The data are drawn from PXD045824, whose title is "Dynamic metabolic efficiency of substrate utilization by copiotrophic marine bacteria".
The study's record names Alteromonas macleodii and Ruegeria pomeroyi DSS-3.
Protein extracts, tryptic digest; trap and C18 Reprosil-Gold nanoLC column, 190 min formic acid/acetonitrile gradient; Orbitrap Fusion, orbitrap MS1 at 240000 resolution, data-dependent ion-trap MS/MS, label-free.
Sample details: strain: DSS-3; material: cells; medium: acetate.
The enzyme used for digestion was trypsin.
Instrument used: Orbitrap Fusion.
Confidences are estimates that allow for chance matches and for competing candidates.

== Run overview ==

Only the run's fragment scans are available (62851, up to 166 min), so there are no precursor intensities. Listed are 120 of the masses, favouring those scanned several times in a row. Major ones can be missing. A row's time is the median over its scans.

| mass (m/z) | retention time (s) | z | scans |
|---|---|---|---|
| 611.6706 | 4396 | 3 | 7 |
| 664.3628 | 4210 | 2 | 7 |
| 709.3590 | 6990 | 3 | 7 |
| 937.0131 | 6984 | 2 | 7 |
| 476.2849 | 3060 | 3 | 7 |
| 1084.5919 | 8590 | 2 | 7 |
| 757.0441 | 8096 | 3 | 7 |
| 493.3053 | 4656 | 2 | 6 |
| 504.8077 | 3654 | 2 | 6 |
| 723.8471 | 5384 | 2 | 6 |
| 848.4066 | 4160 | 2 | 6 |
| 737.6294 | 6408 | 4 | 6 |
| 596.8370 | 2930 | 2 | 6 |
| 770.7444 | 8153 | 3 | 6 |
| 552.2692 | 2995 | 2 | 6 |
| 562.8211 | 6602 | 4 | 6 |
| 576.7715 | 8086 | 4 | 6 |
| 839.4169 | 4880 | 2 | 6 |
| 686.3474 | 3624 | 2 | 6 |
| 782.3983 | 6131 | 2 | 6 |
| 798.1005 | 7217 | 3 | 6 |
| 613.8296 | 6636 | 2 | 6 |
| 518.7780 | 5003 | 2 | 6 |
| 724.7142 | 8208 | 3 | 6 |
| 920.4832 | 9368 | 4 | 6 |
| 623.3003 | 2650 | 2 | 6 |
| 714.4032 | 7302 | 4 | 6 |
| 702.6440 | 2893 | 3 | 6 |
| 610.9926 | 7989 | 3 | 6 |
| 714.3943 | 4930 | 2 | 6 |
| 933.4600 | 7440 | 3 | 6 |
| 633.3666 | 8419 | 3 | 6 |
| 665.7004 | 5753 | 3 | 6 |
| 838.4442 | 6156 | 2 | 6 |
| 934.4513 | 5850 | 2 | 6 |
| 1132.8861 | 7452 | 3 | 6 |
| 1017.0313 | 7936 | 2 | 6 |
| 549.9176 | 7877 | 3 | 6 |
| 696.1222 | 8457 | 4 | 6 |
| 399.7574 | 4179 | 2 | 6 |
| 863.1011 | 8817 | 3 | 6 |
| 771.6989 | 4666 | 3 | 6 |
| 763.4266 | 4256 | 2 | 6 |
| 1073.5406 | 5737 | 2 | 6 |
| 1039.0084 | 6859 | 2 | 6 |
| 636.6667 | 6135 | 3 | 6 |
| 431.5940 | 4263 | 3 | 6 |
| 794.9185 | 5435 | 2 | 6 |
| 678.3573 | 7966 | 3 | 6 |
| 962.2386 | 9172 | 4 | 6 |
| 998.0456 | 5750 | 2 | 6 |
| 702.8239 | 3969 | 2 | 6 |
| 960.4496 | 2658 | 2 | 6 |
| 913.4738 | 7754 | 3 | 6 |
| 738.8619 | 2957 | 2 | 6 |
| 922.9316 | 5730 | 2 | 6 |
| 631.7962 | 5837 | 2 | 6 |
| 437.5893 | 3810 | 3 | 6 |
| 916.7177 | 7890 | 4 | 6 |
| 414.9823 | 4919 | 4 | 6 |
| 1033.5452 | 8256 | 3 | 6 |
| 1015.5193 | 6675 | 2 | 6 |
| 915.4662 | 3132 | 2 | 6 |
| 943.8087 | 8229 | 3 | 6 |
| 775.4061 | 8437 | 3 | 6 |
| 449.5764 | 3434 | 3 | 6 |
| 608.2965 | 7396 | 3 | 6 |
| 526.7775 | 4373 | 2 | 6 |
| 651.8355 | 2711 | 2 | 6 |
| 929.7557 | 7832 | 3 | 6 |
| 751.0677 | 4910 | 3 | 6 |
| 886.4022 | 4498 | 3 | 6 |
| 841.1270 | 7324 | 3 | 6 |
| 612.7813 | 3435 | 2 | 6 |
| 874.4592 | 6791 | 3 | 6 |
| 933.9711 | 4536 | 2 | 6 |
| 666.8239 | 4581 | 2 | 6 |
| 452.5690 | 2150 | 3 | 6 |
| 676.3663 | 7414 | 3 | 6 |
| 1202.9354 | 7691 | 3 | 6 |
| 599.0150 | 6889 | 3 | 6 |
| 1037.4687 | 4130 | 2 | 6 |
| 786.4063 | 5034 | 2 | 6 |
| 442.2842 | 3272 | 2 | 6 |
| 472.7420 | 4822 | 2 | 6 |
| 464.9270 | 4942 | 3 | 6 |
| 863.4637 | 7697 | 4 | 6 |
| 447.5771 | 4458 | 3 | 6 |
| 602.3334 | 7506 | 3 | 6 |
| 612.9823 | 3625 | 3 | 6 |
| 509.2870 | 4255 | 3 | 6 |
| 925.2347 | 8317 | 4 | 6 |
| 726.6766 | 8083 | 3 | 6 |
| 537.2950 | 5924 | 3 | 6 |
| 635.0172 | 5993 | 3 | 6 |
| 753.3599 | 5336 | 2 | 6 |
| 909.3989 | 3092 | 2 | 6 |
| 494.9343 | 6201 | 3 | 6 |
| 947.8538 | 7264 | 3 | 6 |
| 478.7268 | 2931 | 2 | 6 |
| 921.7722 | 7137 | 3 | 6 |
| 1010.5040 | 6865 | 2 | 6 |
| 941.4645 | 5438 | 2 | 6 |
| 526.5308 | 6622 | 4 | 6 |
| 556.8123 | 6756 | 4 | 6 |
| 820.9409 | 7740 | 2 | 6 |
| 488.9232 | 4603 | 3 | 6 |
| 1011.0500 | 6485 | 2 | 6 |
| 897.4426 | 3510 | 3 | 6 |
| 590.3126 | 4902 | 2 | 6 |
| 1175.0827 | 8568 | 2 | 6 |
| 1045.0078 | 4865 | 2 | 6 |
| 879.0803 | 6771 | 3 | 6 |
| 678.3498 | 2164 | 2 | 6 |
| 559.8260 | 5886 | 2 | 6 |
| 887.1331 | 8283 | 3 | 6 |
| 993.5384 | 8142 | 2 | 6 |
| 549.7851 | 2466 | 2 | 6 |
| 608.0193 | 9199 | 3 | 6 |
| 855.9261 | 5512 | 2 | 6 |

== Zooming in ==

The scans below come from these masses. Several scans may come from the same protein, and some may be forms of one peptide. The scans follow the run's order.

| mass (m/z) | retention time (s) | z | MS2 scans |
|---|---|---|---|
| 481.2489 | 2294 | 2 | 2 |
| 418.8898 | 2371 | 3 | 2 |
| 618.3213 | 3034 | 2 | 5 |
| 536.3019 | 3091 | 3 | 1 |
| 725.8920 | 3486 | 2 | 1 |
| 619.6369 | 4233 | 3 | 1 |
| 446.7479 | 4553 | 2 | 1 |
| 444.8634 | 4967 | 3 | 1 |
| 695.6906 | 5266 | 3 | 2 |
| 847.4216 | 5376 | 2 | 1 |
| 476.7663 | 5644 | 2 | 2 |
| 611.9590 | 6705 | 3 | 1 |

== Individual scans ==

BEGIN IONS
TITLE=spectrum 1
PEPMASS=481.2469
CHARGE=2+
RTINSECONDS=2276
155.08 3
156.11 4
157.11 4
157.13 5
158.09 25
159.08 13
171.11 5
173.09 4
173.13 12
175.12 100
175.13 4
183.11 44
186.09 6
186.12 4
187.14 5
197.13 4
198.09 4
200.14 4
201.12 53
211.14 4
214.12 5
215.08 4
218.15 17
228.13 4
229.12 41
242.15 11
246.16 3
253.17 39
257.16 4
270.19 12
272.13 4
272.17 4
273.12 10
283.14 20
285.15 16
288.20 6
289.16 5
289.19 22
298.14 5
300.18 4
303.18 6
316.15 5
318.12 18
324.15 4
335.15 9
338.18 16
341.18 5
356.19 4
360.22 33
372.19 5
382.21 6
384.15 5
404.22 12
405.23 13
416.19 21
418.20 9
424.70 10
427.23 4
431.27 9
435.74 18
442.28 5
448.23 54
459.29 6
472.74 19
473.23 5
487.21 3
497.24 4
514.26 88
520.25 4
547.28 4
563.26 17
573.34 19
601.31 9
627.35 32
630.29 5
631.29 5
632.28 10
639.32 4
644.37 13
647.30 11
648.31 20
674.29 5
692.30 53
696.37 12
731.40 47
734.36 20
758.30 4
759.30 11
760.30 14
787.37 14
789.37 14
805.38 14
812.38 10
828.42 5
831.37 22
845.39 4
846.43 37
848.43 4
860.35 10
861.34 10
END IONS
Call: LREDLC[Carbamidomethyl]R
Certainty: 0.99
From: 3-oxo-tetronate 4-phosphate decarboxylase (fucA, Q5LQD0)
What each peak is:
mz,ion
175.12,y1
514.26,b4
448.23,y3
692.30,y5
253.17,b2-NH3
627.35,b5
158.09,y1-NH3
416.19,y6-NH3²⁺
472.74,parent-NH3²⁺
318.12,y2-NH3
563.26,y4
787.37,b6
270.19,b2
424.70,y6²⁺
335.15,y2
382.21,b3-NH3
674.29,y5-H2O
157.11,y1-H2O
497.24,b4-NH3
Likely also present: LDSANVAAAK, charge 2, m/z 480.26; its peaks: y2 218.15, b2 229.12, y3 289.19, b3 316.15, y4 360.22, y5 459.29, y6 573.34, y7 644.37, y8 731.40, y9 846.43

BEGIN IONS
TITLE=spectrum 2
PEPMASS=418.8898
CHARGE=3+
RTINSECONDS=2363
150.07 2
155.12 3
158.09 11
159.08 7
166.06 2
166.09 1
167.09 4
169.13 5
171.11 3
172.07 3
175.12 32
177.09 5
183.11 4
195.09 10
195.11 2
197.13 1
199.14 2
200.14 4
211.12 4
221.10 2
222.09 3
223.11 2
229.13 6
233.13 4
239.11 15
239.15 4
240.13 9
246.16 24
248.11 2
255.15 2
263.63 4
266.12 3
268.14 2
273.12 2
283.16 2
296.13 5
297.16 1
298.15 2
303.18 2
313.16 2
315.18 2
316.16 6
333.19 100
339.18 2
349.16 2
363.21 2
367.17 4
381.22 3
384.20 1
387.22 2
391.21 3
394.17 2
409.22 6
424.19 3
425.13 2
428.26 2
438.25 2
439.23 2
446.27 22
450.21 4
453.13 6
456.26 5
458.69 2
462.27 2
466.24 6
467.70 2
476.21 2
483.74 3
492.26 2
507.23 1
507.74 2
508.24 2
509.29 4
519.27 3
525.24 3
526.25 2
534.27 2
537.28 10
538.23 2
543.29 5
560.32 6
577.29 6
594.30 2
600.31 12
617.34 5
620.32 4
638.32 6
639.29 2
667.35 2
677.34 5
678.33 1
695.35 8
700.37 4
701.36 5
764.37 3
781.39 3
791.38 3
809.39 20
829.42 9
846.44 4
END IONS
Call: GLTHGATGNISAR
Certainty: 0.99
From: 3-oxo-tetronate 4-phosphate decarboxylase (fucA, Q5LQD0)
What each peak is:
mz,ion
333.19,y3
175.12,y1
246.16,y2
446.27,y4
809.39,b9
239.11,int. TH
600.31,y6-NH3
158.09,y1-NH3
195.09,int. HG
537.28,b6
829.42,y9-NH3
695.35,b8
159.08,int. TG
466.24,b5
560.32,y5
229.13,y2-NH3
316.16,y3-NH3
409.22,b4
638.32,b7
543.29,y5-NH3
296.13,int. THG
677.34,b8-H2O
617.34,y6
701.36,y7-NH3
367.17,int. THGA
620.32,b7-H2O
509.29,a6
211.12,int. TH-CO
167.09,int. HG-CO
846.44,y9
172.07,int. GN
791.38,b9-H2O
381.22,a4
171.11,b2
519.27,b6-H2O
483.74,y10-NH3²⁺
391.21,b4-H2O
781.39,a9
266.12,int. HGA
315.18,y3-H2O
339.18,b8-H2O²⁺
438.25,a5
221.10,int. TH-H2O
273.12,int. TGN
534.27,y11-NH3²⁺
492.26,y10²⁺
428.26,y4-H2O
667.35,a8

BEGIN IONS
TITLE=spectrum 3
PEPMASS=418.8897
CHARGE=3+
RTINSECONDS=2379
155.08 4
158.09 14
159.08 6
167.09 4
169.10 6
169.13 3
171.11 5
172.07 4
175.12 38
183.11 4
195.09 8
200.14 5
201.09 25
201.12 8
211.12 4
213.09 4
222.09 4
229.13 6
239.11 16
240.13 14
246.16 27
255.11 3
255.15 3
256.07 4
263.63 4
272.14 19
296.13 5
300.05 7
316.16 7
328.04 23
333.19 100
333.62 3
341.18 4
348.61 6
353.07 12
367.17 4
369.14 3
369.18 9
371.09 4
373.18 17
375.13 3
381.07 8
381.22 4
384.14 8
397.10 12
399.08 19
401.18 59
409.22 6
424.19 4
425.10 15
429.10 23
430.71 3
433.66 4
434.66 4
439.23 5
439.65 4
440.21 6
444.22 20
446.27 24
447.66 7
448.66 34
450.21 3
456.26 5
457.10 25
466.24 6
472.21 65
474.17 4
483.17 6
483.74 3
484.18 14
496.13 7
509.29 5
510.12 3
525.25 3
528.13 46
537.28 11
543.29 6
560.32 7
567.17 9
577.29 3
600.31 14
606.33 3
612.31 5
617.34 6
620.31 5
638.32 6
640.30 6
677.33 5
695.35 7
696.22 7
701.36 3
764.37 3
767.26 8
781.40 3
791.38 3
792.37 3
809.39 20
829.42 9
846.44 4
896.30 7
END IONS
The same precursor as scan 2 and at about the same time. Shared peaks include scan 2's b9, y1, y2, y3, y4, y5, y6 and y9.
Call: GLTHGATGNISAR
Certainty: 0.99
From: 3-oxo-tetronate 4-phosphate decarboxylase (fucA, Q5LQD0)
What each peak is:
mz,ion
333.19,y3
175.12,y1
246.16,y2
446.27,y4
809.39,b9
600.31,y6-NH3
158.09,y1-NH3
537.28,b6
829.42,y9-NH3
695.35,b8
560.32,y5
316.16,y3-NH3
229.13,y2-NH3
638.32,b7
409.22,b4
466.24,b5
543.29,y5-NH3
617.34,y6
296.13,int. THG
509.29,a6
171.11,b2
620.31,b7-H2O
677.33,b8-H2O
367.17,int. THGA
846.44,y9
381.22,a4
792.37,b9-NH3
781.40,a9
791.38,b9-H2O
483.74,y10-NH3²⁺
701.36,y7-NH3

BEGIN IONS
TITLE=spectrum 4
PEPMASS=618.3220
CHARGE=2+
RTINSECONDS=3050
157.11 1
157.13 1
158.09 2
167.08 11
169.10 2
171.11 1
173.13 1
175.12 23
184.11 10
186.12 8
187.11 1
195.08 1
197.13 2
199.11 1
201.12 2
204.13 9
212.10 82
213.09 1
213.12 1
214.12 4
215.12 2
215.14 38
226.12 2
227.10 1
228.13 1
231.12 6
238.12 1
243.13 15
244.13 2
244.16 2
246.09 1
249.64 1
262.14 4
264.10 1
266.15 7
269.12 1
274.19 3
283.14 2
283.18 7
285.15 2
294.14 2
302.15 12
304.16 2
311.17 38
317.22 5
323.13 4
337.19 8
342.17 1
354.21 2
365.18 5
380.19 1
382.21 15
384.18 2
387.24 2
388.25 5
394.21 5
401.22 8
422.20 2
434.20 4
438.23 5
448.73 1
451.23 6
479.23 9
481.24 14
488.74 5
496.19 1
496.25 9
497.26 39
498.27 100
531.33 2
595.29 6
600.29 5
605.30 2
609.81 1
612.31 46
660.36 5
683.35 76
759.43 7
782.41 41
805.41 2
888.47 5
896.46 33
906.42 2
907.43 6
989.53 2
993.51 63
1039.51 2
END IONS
Call: LEPNVANPPER
Certainty: 0.99
From: Fructosyl-amino acid oxidase, putative (SPO1303, Q5LTV9)
What each peak is:
mz,ion
498.27,y4
212.10,int. PN
683.35,y6
993.51,y9
612.31,y5
782.41,y7
497.26,y9²⁺
311.17,int. PNV
215.14,a2
896.46,y8
175.12,y1
382.21,int. PNVA
243.13,b2
481.24,y4-NH3
184.11,int. PN-CO
496.25,int. PNVAN
186.12,int. NV-CO
401.22,y3
595.29,y5-NH3
488.74,y9-NH3²⁺
214.12,int. NV
158.09,y1-NH3
304.16,y2
285.15,int. NVA
384.18,y3-NH3
171.11,int. VA
609.81,parent-NH3²⁺
227.10,int. EP
448.73,y8²⁺
380.19,int. ANPP
199.11,int. EP-CO
157.11,y1-H2O

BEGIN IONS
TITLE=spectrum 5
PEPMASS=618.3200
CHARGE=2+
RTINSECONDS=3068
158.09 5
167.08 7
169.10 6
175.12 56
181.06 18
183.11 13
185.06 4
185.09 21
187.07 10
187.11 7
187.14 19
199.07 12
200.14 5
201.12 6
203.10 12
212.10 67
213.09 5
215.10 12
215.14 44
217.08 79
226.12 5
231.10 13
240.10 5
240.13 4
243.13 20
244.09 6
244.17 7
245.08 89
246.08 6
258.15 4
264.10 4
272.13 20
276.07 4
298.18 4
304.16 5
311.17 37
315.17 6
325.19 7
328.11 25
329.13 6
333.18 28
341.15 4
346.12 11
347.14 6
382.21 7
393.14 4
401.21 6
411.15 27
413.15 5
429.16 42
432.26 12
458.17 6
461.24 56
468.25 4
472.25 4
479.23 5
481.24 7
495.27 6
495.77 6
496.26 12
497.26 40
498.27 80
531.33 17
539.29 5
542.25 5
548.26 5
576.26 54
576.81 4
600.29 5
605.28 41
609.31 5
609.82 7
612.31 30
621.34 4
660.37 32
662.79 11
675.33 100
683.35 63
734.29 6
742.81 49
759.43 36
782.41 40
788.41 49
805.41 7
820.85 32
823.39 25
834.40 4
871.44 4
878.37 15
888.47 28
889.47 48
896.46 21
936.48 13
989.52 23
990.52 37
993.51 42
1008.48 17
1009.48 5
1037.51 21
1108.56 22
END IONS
Same precursor as scan 4 and at about the same time. The peaks in common include scan 4's y3, y4, y5, y6, y7, y8, y9 and y9²⁺.
Call: LEPNVANPPER
Certainty: 0.99
From: Fructosyl-amino acid oxidase, putative (SPO1303, Q5LTV9)
What each peak is:
mz,ion
498.27,y4
683.35,y6
175.12,y1
215.14,a2
993.51,y9
497.26,y9²⁺
782.41,y7
311.17,int. PNV
612.31,y5
896.46,y8
243.13,b2
481.24,y4-NH3
382.21,int. PNVA
401.21,y3
304.16,y2
158.09,y1-NH3
341.15,int. EPN
Likely also present: DETTIVDGAGEK, charge 2, m/z 617.79; its peaks: b2 245.08, y3 333.18, b3 346.12, y5 461.24, y6 576.26, y7 675.33, y8 788.41

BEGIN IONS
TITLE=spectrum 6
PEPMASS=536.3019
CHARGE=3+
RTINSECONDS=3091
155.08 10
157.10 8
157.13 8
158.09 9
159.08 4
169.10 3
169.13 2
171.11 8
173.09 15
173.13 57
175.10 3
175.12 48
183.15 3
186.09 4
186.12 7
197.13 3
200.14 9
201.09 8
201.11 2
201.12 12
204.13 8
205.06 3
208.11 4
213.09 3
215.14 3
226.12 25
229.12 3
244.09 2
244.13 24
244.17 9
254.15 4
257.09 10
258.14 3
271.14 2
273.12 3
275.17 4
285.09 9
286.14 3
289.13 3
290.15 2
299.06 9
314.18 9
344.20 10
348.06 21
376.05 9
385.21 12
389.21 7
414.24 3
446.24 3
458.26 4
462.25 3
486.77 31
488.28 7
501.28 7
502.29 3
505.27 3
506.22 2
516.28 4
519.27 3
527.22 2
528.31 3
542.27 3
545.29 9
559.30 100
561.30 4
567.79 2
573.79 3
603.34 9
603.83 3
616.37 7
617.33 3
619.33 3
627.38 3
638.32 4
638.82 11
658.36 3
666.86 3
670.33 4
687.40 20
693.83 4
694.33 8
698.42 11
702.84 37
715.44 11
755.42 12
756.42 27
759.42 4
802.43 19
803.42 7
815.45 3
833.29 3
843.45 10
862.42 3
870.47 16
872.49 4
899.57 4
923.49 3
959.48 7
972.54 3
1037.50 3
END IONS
Call: RSAVMLANHGPVVAGK
Certainty: 0.90
From: 3-oxo-tetronate 4-phosphate decarboxylase (fucA, Q5LQD0)
What each peak is:
mz,ion
843.45,b8
545.29,b5
158.09,b3²⁺
204.13,y2
186.12,y2-H2O
275.17,y3
519.27,b10²⁺
815.45,a8
414.24,b4
617.33,b12²⁺
258.14,y3-NH3
658.36,b6
627.38,y7
666.86,b13²⁺
567.79,b11²⁺
Likely also present: VGLDKPGVMR, charge 2, m/z 536.30; its peaks: b2 157.10, y1 175.12, b4 385.21, y4 462.25, y5 559.30, y6 687.40, y7 802.43

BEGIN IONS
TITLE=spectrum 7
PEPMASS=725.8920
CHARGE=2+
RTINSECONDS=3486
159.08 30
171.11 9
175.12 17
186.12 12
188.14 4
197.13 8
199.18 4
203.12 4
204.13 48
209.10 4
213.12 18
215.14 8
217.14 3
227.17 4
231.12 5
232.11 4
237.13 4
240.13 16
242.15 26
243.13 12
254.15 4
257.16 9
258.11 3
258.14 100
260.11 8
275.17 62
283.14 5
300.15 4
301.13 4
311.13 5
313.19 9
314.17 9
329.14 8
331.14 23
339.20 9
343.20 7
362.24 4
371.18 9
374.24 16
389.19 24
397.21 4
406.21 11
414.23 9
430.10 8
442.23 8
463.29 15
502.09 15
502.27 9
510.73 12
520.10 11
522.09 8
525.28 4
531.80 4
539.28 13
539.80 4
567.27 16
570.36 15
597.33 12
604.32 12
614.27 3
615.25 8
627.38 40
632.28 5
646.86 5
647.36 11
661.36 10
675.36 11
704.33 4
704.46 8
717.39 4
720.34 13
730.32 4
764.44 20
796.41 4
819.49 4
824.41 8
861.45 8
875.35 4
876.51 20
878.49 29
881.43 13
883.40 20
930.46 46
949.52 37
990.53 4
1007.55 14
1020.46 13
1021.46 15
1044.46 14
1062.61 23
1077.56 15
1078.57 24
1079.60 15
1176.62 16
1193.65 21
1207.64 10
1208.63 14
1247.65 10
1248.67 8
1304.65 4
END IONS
Compared with scan 6, this peptide measures about 156.11 Da lighter. Shared peaks include that scan's y2, y3 and y7. Moved by the same mass, divided by the ion's charge: that scan's b12²⁺ to 539.28 (b11²⁺ here).
Call: SAVMLANHGPVVAGK
Certainty: 0.99
From: 3-oxo-tetronate 4-phosphate decarboxylase (fucA, Q5LQD0)
What each peak is:
mz,ion
258.14,b3
275.17,y3
204.13,y2
627.38,y7
949.52,y10
159.08,b2
878.49,y9
389.19,b4
1062.61,y11
1193.65,y12
764.44,y8
374.24,y4
240.13,b3-H2O
1176.62,b12
1077.56,b11
570.36,y6
881.43,b9
539.28,b11²⁺
597.33,y12²⁺
186.12,y2-H2O
1247.65,b13
171.11,int. AV
257.16,y3-H2O
502.27,b5
197.13,int. PV
824.41,b8
861.45,y9-NH3
231.12,int. VM
646.86,y13²⁺
203.12,int. VM-CO
796.41,a8
717.39,parent-NH3²⁺
254.15,int. GPV
531.80,y11²⁺
Likely also present: GAIEAMGDKITSKK, charge 2, m/z 724.89; its peaks: b3 242.15, y3 362.24, b5 442.23, y4 463.29, y6 704.46, y7 819.49, y8 876.51, y9 1007.55, y11 1207.64

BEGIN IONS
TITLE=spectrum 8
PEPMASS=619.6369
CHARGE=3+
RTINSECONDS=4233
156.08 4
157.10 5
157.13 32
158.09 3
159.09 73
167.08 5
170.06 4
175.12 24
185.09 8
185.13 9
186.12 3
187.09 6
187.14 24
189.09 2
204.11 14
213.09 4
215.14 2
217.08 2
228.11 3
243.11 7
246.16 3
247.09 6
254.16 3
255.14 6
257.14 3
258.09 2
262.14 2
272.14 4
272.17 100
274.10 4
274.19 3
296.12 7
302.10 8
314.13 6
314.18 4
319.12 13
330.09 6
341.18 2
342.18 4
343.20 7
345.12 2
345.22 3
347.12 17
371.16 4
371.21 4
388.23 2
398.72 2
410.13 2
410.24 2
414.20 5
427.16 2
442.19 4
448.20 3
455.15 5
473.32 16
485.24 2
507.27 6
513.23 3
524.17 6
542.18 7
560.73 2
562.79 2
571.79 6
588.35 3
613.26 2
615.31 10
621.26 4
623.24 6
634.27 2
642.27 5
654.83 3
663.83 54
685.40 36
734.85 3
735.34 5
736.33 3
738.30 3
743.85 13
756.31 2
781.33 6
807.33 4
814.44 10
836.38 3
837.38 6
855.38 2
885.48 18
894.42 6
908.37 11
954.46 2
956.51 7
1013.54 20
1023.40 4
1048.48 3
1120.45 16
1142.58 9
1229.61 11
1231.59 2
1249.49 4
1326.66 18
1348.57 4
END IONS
Call: AIWC[Carbamidomethyl]PSEGAAEPDKVAR
Certainty: 0.99
From: Fructosyl-amino acid oxidase, putative (SPO1303, Q5LTV9)
What each peak is:
mz,ion
159.09,imm W
663.83,y13²⁺
685.40,y6
157.13,a2
175.12,y1
1013.54,y10
885.48,y8
1326.66,y13
347.12,int. WC[Carbamidomethyl]
473.32,y4
743.85,y14²⁺
319.12,int. WC[Carbamidomethyl]-CO
1229.61,y12
615.31,y12²⁺
814.44,y7
185.13,b2
1142.58,y11
185.09,int. PS
296.12,int. PSE-H2O
956.51,y9
343.20,y6²⁺
571.79,y11²⁺
314.13,int. PSE
507.27,y10²⁺
167.08,int. PS-H2O
157.10,int. PS-CO
735.34,y14-NH3²⁺
213.09,int. PD
371.16,int. PSEG
274.10,int. SEG
442.19,int. PSEGA
371.21,b3
734.85,y14-H2O²⁺
345.22,y3
246.16,y2
513.23,b4-H2O
654.83,y13-H2O²⁺
588.35,y5
158.09,y1-NH3
341.18,int. PDK
217.08,int. SE
258.09,int. C[Carbamidomethyl]P
189.09,int. SE-CO
398.72,y7-H2O²⁺
562.79,y11-H2O²⁺
Likely also present: GANVIFADADDK, charge 2, m/z 618.30; its peaks: b3 243.11, y2 262.14, b4 342.18, y4 448.20, y6 634.27, y7 781.33, y8 894.42

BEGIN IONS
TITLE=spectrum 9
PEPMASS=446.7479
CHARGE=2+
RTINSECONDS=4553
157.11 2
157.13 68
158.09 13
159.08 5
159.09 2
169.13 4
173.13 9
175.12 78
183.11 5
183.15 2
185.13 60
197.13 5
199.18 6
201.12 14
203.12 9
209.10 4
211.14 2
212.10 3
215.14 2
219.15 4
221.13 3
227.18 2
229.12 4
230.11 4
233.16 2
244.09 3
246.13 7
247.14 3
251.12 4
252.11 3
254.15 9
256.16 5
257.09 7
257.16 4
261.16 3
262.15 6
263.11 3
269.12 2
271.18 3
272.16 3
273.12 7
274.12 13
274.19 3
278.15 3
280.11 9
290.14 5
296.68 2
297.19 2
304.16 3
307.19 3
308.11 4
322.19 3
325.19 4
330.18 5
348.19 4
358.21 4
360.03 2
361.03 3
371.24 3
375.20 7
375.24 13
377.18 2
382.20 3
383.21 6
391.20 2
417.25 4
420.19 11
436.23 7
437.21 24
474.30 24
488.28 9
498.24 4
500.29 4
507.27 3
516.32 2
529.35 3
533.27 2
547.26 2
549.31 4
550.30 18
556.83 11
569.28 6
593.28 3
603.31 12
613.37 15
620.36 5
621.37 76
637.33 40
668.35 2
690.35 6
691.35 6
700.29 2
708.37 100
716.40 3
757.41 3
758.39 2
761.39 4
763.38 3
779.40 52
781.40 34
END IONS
Call: LAASLFDR
Certainty: 0.99
From: 3-oxo-tetronate 4-phosphate decarboxylase (fucA, Q5LQD0)
What each peak is:
mz,ion
708.37,y6
175.12,y1
157.13,a2
185.13,b2
779.40,y7
637.33,y5
437.21,y3
550.30,y4
201.12,int. SL
158.09,y1-NH3
420.19,y3-NH3
173.13,int. SL-CO
254.15,int. ASL-H2O
273.12,y2-NH3
690.35,y6-H2O
290.14,y2
256.16,b3
330.18,int. SLF-H2O
183.11,int. SL-H2O
159.08,int. AS
348.19,int. SLF
761.39,y7-H2O
325.19,b4-H2O
230.11,int. AAS
212.10,int. AAS-H2O
272.16,int. ASL
533.27,y4-NH3
157.11,y1-H2O
Likely also present: LAHNLAIDLAER, charge 3, m/z 445.92; its peaks: y2 304.16, b3 322.19, y3 375.20, b4 436.23, y4 488.28, b5 549.31, y5 603.31, y6 716.40

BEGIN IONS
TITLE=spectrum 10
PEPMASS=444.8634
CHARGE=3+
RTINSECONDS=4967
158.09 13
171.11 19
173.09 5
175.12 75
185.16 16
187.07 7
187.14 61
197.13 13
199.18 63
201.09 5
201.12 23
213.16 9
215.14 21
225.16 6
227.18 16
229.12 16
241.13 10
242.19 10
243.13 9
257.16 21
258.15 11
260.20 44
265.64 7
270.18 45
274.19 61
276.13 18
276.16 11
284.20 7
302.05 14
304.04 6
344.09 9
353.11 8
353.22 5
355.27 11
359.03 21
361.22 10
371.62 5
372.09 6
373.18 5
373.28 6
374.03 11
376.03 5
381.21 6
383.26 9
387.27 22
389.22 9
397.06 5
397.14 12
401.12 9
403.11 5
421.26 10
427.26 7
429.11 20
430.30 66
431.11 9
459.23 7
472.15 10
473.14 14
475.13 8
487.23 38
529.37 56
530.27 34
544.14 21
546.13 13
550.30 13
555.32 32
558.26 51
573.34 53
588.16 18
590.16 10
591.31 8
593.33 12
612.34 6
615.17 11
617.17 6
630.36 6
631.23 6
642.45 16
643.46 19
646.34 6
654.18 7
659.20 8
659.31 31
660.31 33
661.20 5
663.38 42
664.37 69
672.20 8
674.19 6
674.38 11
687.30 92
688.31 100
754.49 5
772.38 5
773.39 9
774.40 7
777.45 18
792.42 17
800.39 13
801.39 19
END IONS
Call: unidentified
A peptide near this m/z would explain some peaks: TRDGGAEIVGLLK, charge 3, m/z 443.59; its peaks: y2 260.20, y3 373.28, y4 430.30, b5 487.23, y5 529.37, b6 558.26, y6 642.45, b7 687.30, b8 800.39

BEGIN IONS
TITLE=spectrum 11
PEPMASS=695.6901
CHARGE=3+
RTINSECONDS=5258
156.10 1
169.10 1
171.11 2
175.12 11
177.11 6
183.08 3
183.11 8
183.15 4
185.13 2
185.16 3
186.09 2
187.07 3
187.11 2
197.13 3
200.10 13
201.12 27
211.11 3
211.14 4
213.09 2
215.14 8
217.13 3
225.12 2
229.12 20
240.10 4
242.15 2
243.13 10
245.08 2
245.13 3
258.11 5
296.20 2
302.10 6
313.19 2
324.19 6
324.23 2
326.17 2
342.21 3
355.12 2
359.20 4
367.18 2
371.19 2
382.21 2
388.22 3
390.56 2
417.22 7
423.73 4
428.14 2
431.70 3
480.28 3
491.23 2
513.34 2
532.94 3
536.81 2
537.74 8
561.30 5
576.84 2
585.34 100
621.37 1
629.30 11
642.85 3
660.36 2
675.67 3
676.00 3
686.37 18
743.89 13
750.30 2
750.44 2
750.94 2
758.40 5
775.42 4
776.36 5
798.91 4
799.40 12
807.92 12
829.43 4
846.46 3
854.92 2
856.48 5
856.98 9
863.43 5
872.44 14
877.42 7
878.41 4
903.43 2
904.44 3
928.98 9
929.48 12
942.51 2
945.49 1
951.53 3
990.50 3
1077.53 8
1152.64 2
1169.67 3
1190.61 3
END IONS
Call: EVLEQDSDPLLAPYRPSR
Certainty: 0.99
From: Fructosyl-amino acid oxidase, putative (SPO1303, Q5LTV9)
What each peak is:
mz,ion
585.34,y10²⁺
201.12,a2
229.12,b2
686.37,y12²⁺
872.44,y15²⁺
743.89,y13²⁺
807.92,y14²⁺
929.48,y16²⁺+i
799.40,y14-NH3²⁺
175.12,y1
243.13,int. LE
928.98,y16²⁺
215.14,int. LE-CO
324.19,b3-H2O
258.11,int. EQ
863.43,y15-H2O²⁺
758.40,y6-NH3
183.15,int. PL-CO
240.10,int. EQ-H2O
211.14,int. PL
423.73,y7²⁺
775.42,y6
829.43,y7-NH3
359.20,y3
798.91,y14-H2O²⁺
846.46,y7
480.28,y8²⁺
211.11,b2-H2O
388.22,y6²⁺
1169.67,y10
342.21,b3
642.85,y11²⁺
324.23,int. PLL
371.19,int. LEQ
942.51,y8-NH3
576.84,y10-NH3²⁺
185.13,int. LA
660.36,y5-H2O
1152.64,y10-NH3
326.17,int. DPL
213.09,int. DP
536.81,y9²⁺
225.12,int. LE-H2O
169.10,int. AP
Likely also present: AQISLTFPDGNAR, charge 2, m/z 695.36; its peaks: b2 200.10, b3 313.19, y4 417.22, y6 629.30, y8 877.42, y9 990.50, y10 1077.53, y11 1190.61

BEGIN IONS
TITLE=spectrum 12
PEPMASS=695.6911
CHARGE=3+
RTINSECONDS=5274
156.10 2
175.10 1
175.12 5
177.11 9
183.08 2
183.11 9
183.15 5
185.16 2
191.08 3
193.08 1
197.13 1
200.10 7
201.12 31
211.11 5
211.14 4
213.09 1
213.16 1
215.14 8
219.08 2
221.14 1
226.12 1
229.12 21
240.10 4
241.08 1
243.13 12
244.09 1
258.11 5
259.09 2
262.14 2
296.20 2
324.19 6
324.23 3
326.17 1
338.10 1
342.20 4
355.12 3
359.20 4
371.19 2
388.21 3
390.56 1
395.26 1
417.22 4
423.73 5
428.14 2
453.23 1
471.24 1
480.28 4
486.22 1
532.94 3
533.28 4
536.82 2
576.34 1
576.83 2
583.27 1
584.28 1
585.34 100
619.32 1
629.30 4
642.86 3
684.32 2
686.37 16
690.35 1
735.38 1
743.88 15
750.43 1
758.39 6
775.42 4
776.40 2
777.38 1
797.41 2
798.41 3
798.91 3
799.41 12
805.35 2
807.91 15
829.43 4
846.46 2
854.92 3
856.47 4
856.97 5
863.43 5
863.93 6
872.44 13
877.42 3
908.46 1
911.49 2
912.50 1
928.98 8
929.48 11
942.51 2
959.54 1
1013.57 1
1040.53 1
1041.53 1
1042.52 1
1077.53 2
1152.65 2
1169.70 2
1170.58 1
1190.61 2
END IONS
Same precursor as scan 11 and at about the same time. Shared peaks include that scan's y9²⁺, y10²⁺, y11²⁺, y12²⁺, y13²⁺, y14²⁺, y15²⁺ and y16²⁺.
Call: EVLEQDSDPLLAPYRPSR
Certainty: 0.99
From: Fructosyl-amino acid oxidase, putative (SPO1303, Q5LTV9)
What each peak is:
mz,ion
585.34,y10²⁺
201.12,a2
229.12,b2
686.37,y12²⁺
807.91,y14²⁺
743.88,y13²⁺
872.44,y15²⁺
243.13,int. LE
799.41,y14-NH3²⁺
929.48,y16²⁺+i
928.98,y16²⁺
215.14,int. LE-CO
324.19,b3-H2O
863.93,b15²⁺
758.39,y6-NH3
423.73,y7²⁺
175.12,y1
258.11,int. EQ
211.11,b2-H2O
183.15,int. PL-CO
863.43,y15-H2O²⁺
240.10,int. EQ-H2O
829.43,y7-NH3
359.20,y3
775.42,y6
211.14,int. PL
480.28,y8²⁺
342.20,b3
798.91,y14-H2O²⁺
388.21,y6²⁺
324.23,int. PLL
642.86,y11²⁺
846.46,y7
371.19,int. LEQ
942.51,y8-NH3
576.83,y10-NH3²⁺
1152.65,y10-NH3
185.16,int. VL-CO
536.82,y9²⁺
244.09,int. QD
213.09,int. DP
453.23,b4-H2O
326.17,int. DPL
395.26,int. PLLA
471.24,b4
959.54,y8
213.16,int. VL
576.34,y10-H2O²⁺
735.38,y13-NH3²⁺
486.22,int. LEQD
Likely also present: AQISLTFPDGNAR, charge 2, m/z 695.36; its peaks: b2 200.10, y4 417.22, y6 629.30, y8 877.42, y10 1077.53, y11 1190.61

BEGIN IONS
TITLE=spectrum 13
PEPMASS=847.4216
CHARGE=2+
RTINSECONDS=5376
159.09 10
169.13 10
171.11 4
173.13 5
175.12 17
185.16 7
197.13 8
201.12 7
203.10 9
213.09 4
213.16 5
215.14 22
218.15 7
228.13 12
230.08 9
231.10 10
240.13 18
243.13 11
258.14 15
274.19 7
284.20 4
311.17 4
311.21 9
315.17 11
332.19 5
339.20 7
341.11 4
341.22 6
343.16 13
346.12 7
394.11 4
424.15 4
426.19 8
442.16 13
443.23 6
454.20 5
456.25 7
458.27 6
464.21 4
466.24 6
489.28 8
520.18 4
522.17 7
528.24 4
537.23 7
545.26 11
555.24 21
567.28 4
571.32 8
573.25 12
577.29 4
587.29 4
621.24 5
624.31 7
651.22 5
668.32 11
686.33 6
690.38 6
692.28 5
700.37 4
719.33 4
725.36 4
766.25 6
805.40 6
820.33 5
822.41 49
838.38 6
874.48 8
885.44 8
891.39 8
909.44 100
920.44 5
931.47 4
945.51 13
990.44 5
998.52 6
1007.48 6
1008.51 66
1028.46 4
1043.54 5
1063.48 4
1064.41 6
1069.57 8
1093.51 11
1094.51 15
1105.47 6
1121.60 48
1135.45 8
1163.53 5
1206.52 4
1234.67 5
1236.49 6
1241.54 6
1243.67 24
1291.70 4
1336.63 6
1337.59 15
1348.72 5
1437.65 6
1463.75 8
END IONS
Call: TEDGGLLVSPTGTSFGR
Certainty: 0.99
From: 3-oxo-tetronate 4-phosphate decarboxylase (fucA, Q5LQD0)
What each peak is:
mz,ion
909.44,y9
1008.51,y10
822.41,y8
1121.60,y11
555.24,b6-H2O
175.12,y1
343.16,int. DGGL
442.16,b5-H2O
228.13,int. GGL
573.25,b6
668.32,b7-H2O
545.26,a6
231.10,b2
203.10,a2
230.08,int. DGG
1463.75,y15
185.16,int. LV-CO
346.12,b3
624.31,y6
686.33,b7
466.24,y4
341.22,int. GGLL
213.16,int. LV
1234.67,y12
1348.72,y14
1291.70,y13
567.28,y5
284.20,int. GLL
213.09,b2-H2O
171.11,int. GL
725.36,y7
Likely also present: EILGSVSSNDILSSDR, charge 2, m/z 846.42; its peaks: b2 243.13, y4 464.21, y5 577.29, y6 690.38, y10 1093.51, y13 1336.63

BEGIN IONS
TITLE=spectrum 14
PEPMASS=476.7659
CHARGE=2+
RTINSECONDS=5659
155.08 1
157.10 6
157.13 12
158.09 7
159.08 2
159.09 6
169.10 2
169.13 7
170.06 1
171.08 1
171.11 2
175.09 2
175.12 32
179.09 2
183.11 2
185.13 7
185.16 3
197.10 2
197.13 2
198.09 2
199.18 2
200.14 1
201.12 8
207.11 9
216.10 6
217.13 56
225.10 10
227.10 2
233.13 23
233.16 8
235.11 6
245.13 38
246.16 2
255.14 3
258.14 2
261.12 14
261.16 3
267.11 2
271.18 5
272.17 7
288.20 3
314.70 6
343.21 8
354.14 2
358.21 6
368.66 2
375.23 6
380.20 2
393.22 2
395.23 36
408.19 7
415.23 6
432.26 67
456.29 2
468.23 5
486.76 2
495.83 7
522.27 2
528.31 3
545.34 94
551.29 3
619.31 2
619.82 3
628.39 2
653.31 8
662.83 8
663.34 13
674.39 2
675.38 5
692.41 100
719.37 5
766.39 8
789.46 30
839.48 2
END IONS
Call: YPFLGSLR
Certainty: 0.99
From: NADH-quinone oxidoreductase subunit H (nuoH, Q5LPS7)
What each peak is:
mz,ion
692.41,y6
545.34,y5
432.26,y4
217.13,int. PF-CO
245.13,int. PF
395.23,y7²⁺
175.12,y1
789.46,y7
233.13,a2
261.12,b2
201.12,int. SL
233.16,int. FL-CO
158.09,y1-NH3
408.19,b3
375.23,y3
415.23,y4-NH3
358.21,y3-NH3
675.38,y6-NH3
271.18,y2-NH3
261.16,int. FL
288.20,y2
171.11,int. LG
258.14,int. LGS
183.11,int. SL-H2O

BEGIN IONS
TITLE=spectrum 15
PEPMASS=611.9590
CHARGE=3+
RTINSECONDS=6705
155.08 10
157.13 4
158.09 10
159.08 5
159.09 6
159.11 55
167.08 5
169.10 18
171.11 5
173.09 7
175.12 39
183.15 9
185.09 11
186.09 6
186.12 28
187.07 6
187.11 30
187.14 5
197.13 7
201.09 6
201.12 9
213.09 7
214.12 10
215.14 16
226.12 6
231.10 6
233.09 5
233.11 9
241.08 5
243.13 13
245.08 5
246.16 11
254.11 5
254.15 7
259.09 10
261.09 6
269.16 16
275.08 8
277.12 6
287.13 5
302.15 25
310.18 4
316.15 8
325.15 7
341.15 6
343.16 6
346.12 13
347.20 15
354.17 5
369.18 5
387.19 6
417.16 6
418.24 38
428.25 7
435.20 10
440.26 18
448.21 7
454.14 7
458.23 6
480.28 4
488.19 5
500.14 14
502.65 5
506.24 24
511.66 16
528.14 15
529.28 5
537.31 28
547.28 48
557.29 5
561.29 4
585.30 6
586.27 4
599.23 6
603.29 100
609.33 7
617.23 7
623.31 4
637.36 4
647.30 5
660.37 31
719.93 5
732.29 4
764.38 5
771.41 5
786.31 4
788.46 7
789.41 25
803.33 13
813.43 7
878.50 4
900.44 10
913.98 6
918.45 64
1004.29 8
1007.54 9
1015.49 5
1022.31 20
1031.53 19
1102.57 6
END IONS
Call: SVEAAC[Carbamidomethyl]NAIEELEATAR
Certainty: 0.99
From: 3-oxo-tetronate 4-phosphate decarboxylase (fucA, Q5LQD0)
What each peak is:
mz,ion
918.45,y8
159.11,a2
547.28,y5
175.12,y1
418.24,y4
660.37,y6
187.11,b2
789.41,y7
1031.53,y9
169.10,b2-H2O
347.20,y3
346.12,int. AC[Carbamidomethyl]N
803.33,b8
246.16,y2
158.09,y1-NH3
900.44,y8-H2O
316.15,b3
1102.57,y10
417.16,int. AAC[Carbamidomethyl]N
458.23,b5
387.19,b4
529.28,y5-H2O
771.41,y7-H2O
369.18,b4-H2O
786.31,b8-NH3
732.29,b7

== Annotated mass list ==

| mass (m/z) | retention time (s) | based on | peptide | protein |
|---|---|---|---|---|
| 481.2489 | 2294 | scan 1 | LREDLC[Carbamidomethyl]R | fucA |
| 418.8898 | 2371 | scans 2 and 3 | GLTHGATGNISAR | fucA |
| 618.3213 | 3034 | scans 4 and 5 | LEPNVANPPER | Fructosyl-amino acid oxidase, putative (Q5LTV9) |
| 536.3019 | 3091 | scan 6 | RSAVMLANHGPVVAGK | fucA |
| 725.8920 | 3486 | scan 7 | SAVMLANHGPVVAGK | fucA |
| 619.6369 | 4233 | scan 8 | AIWC[Carbamidomethyl]PSEGAAEPDKVAR | Fructosyl-amino acid oxidase, putative (Q5LTV9) |
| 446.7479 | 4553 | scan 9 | LAASLFDR | fucA |
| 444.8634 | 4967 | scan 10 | unknown | - |
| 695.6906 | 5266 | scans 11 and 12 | EVLEQDSDPLLAPYRPSR | Fructosyl-amino acid oxidase, putative (Q5LTV9) |
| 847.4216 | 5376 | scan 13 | TEDGGLLVSPTGTSFGR | fucA |
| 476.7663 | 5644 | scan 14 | YPFLGSLR | nuoH |
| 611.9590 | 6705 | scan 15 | SVEAAC[Carbamidomethyl]NAIEELEATAR | fucA |

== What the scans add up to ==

- Scans 1, 2, 3, 6, 7, 9, 13 and 15: 7 peptides of 3-oxo-tetronate 4-phosphate decarboxylase (fucA, Q5LQD0). These scans cover residues 6-50 and 152-184 of its 215 residues.
- Scans 4, 5, 8, 11 and 12: 3 peptides of Fructosyl-amino acid oxidase, putative (SPO1303, Q5LTV9). These scans cover residues 120-147 and 333-350 of its 352 residues.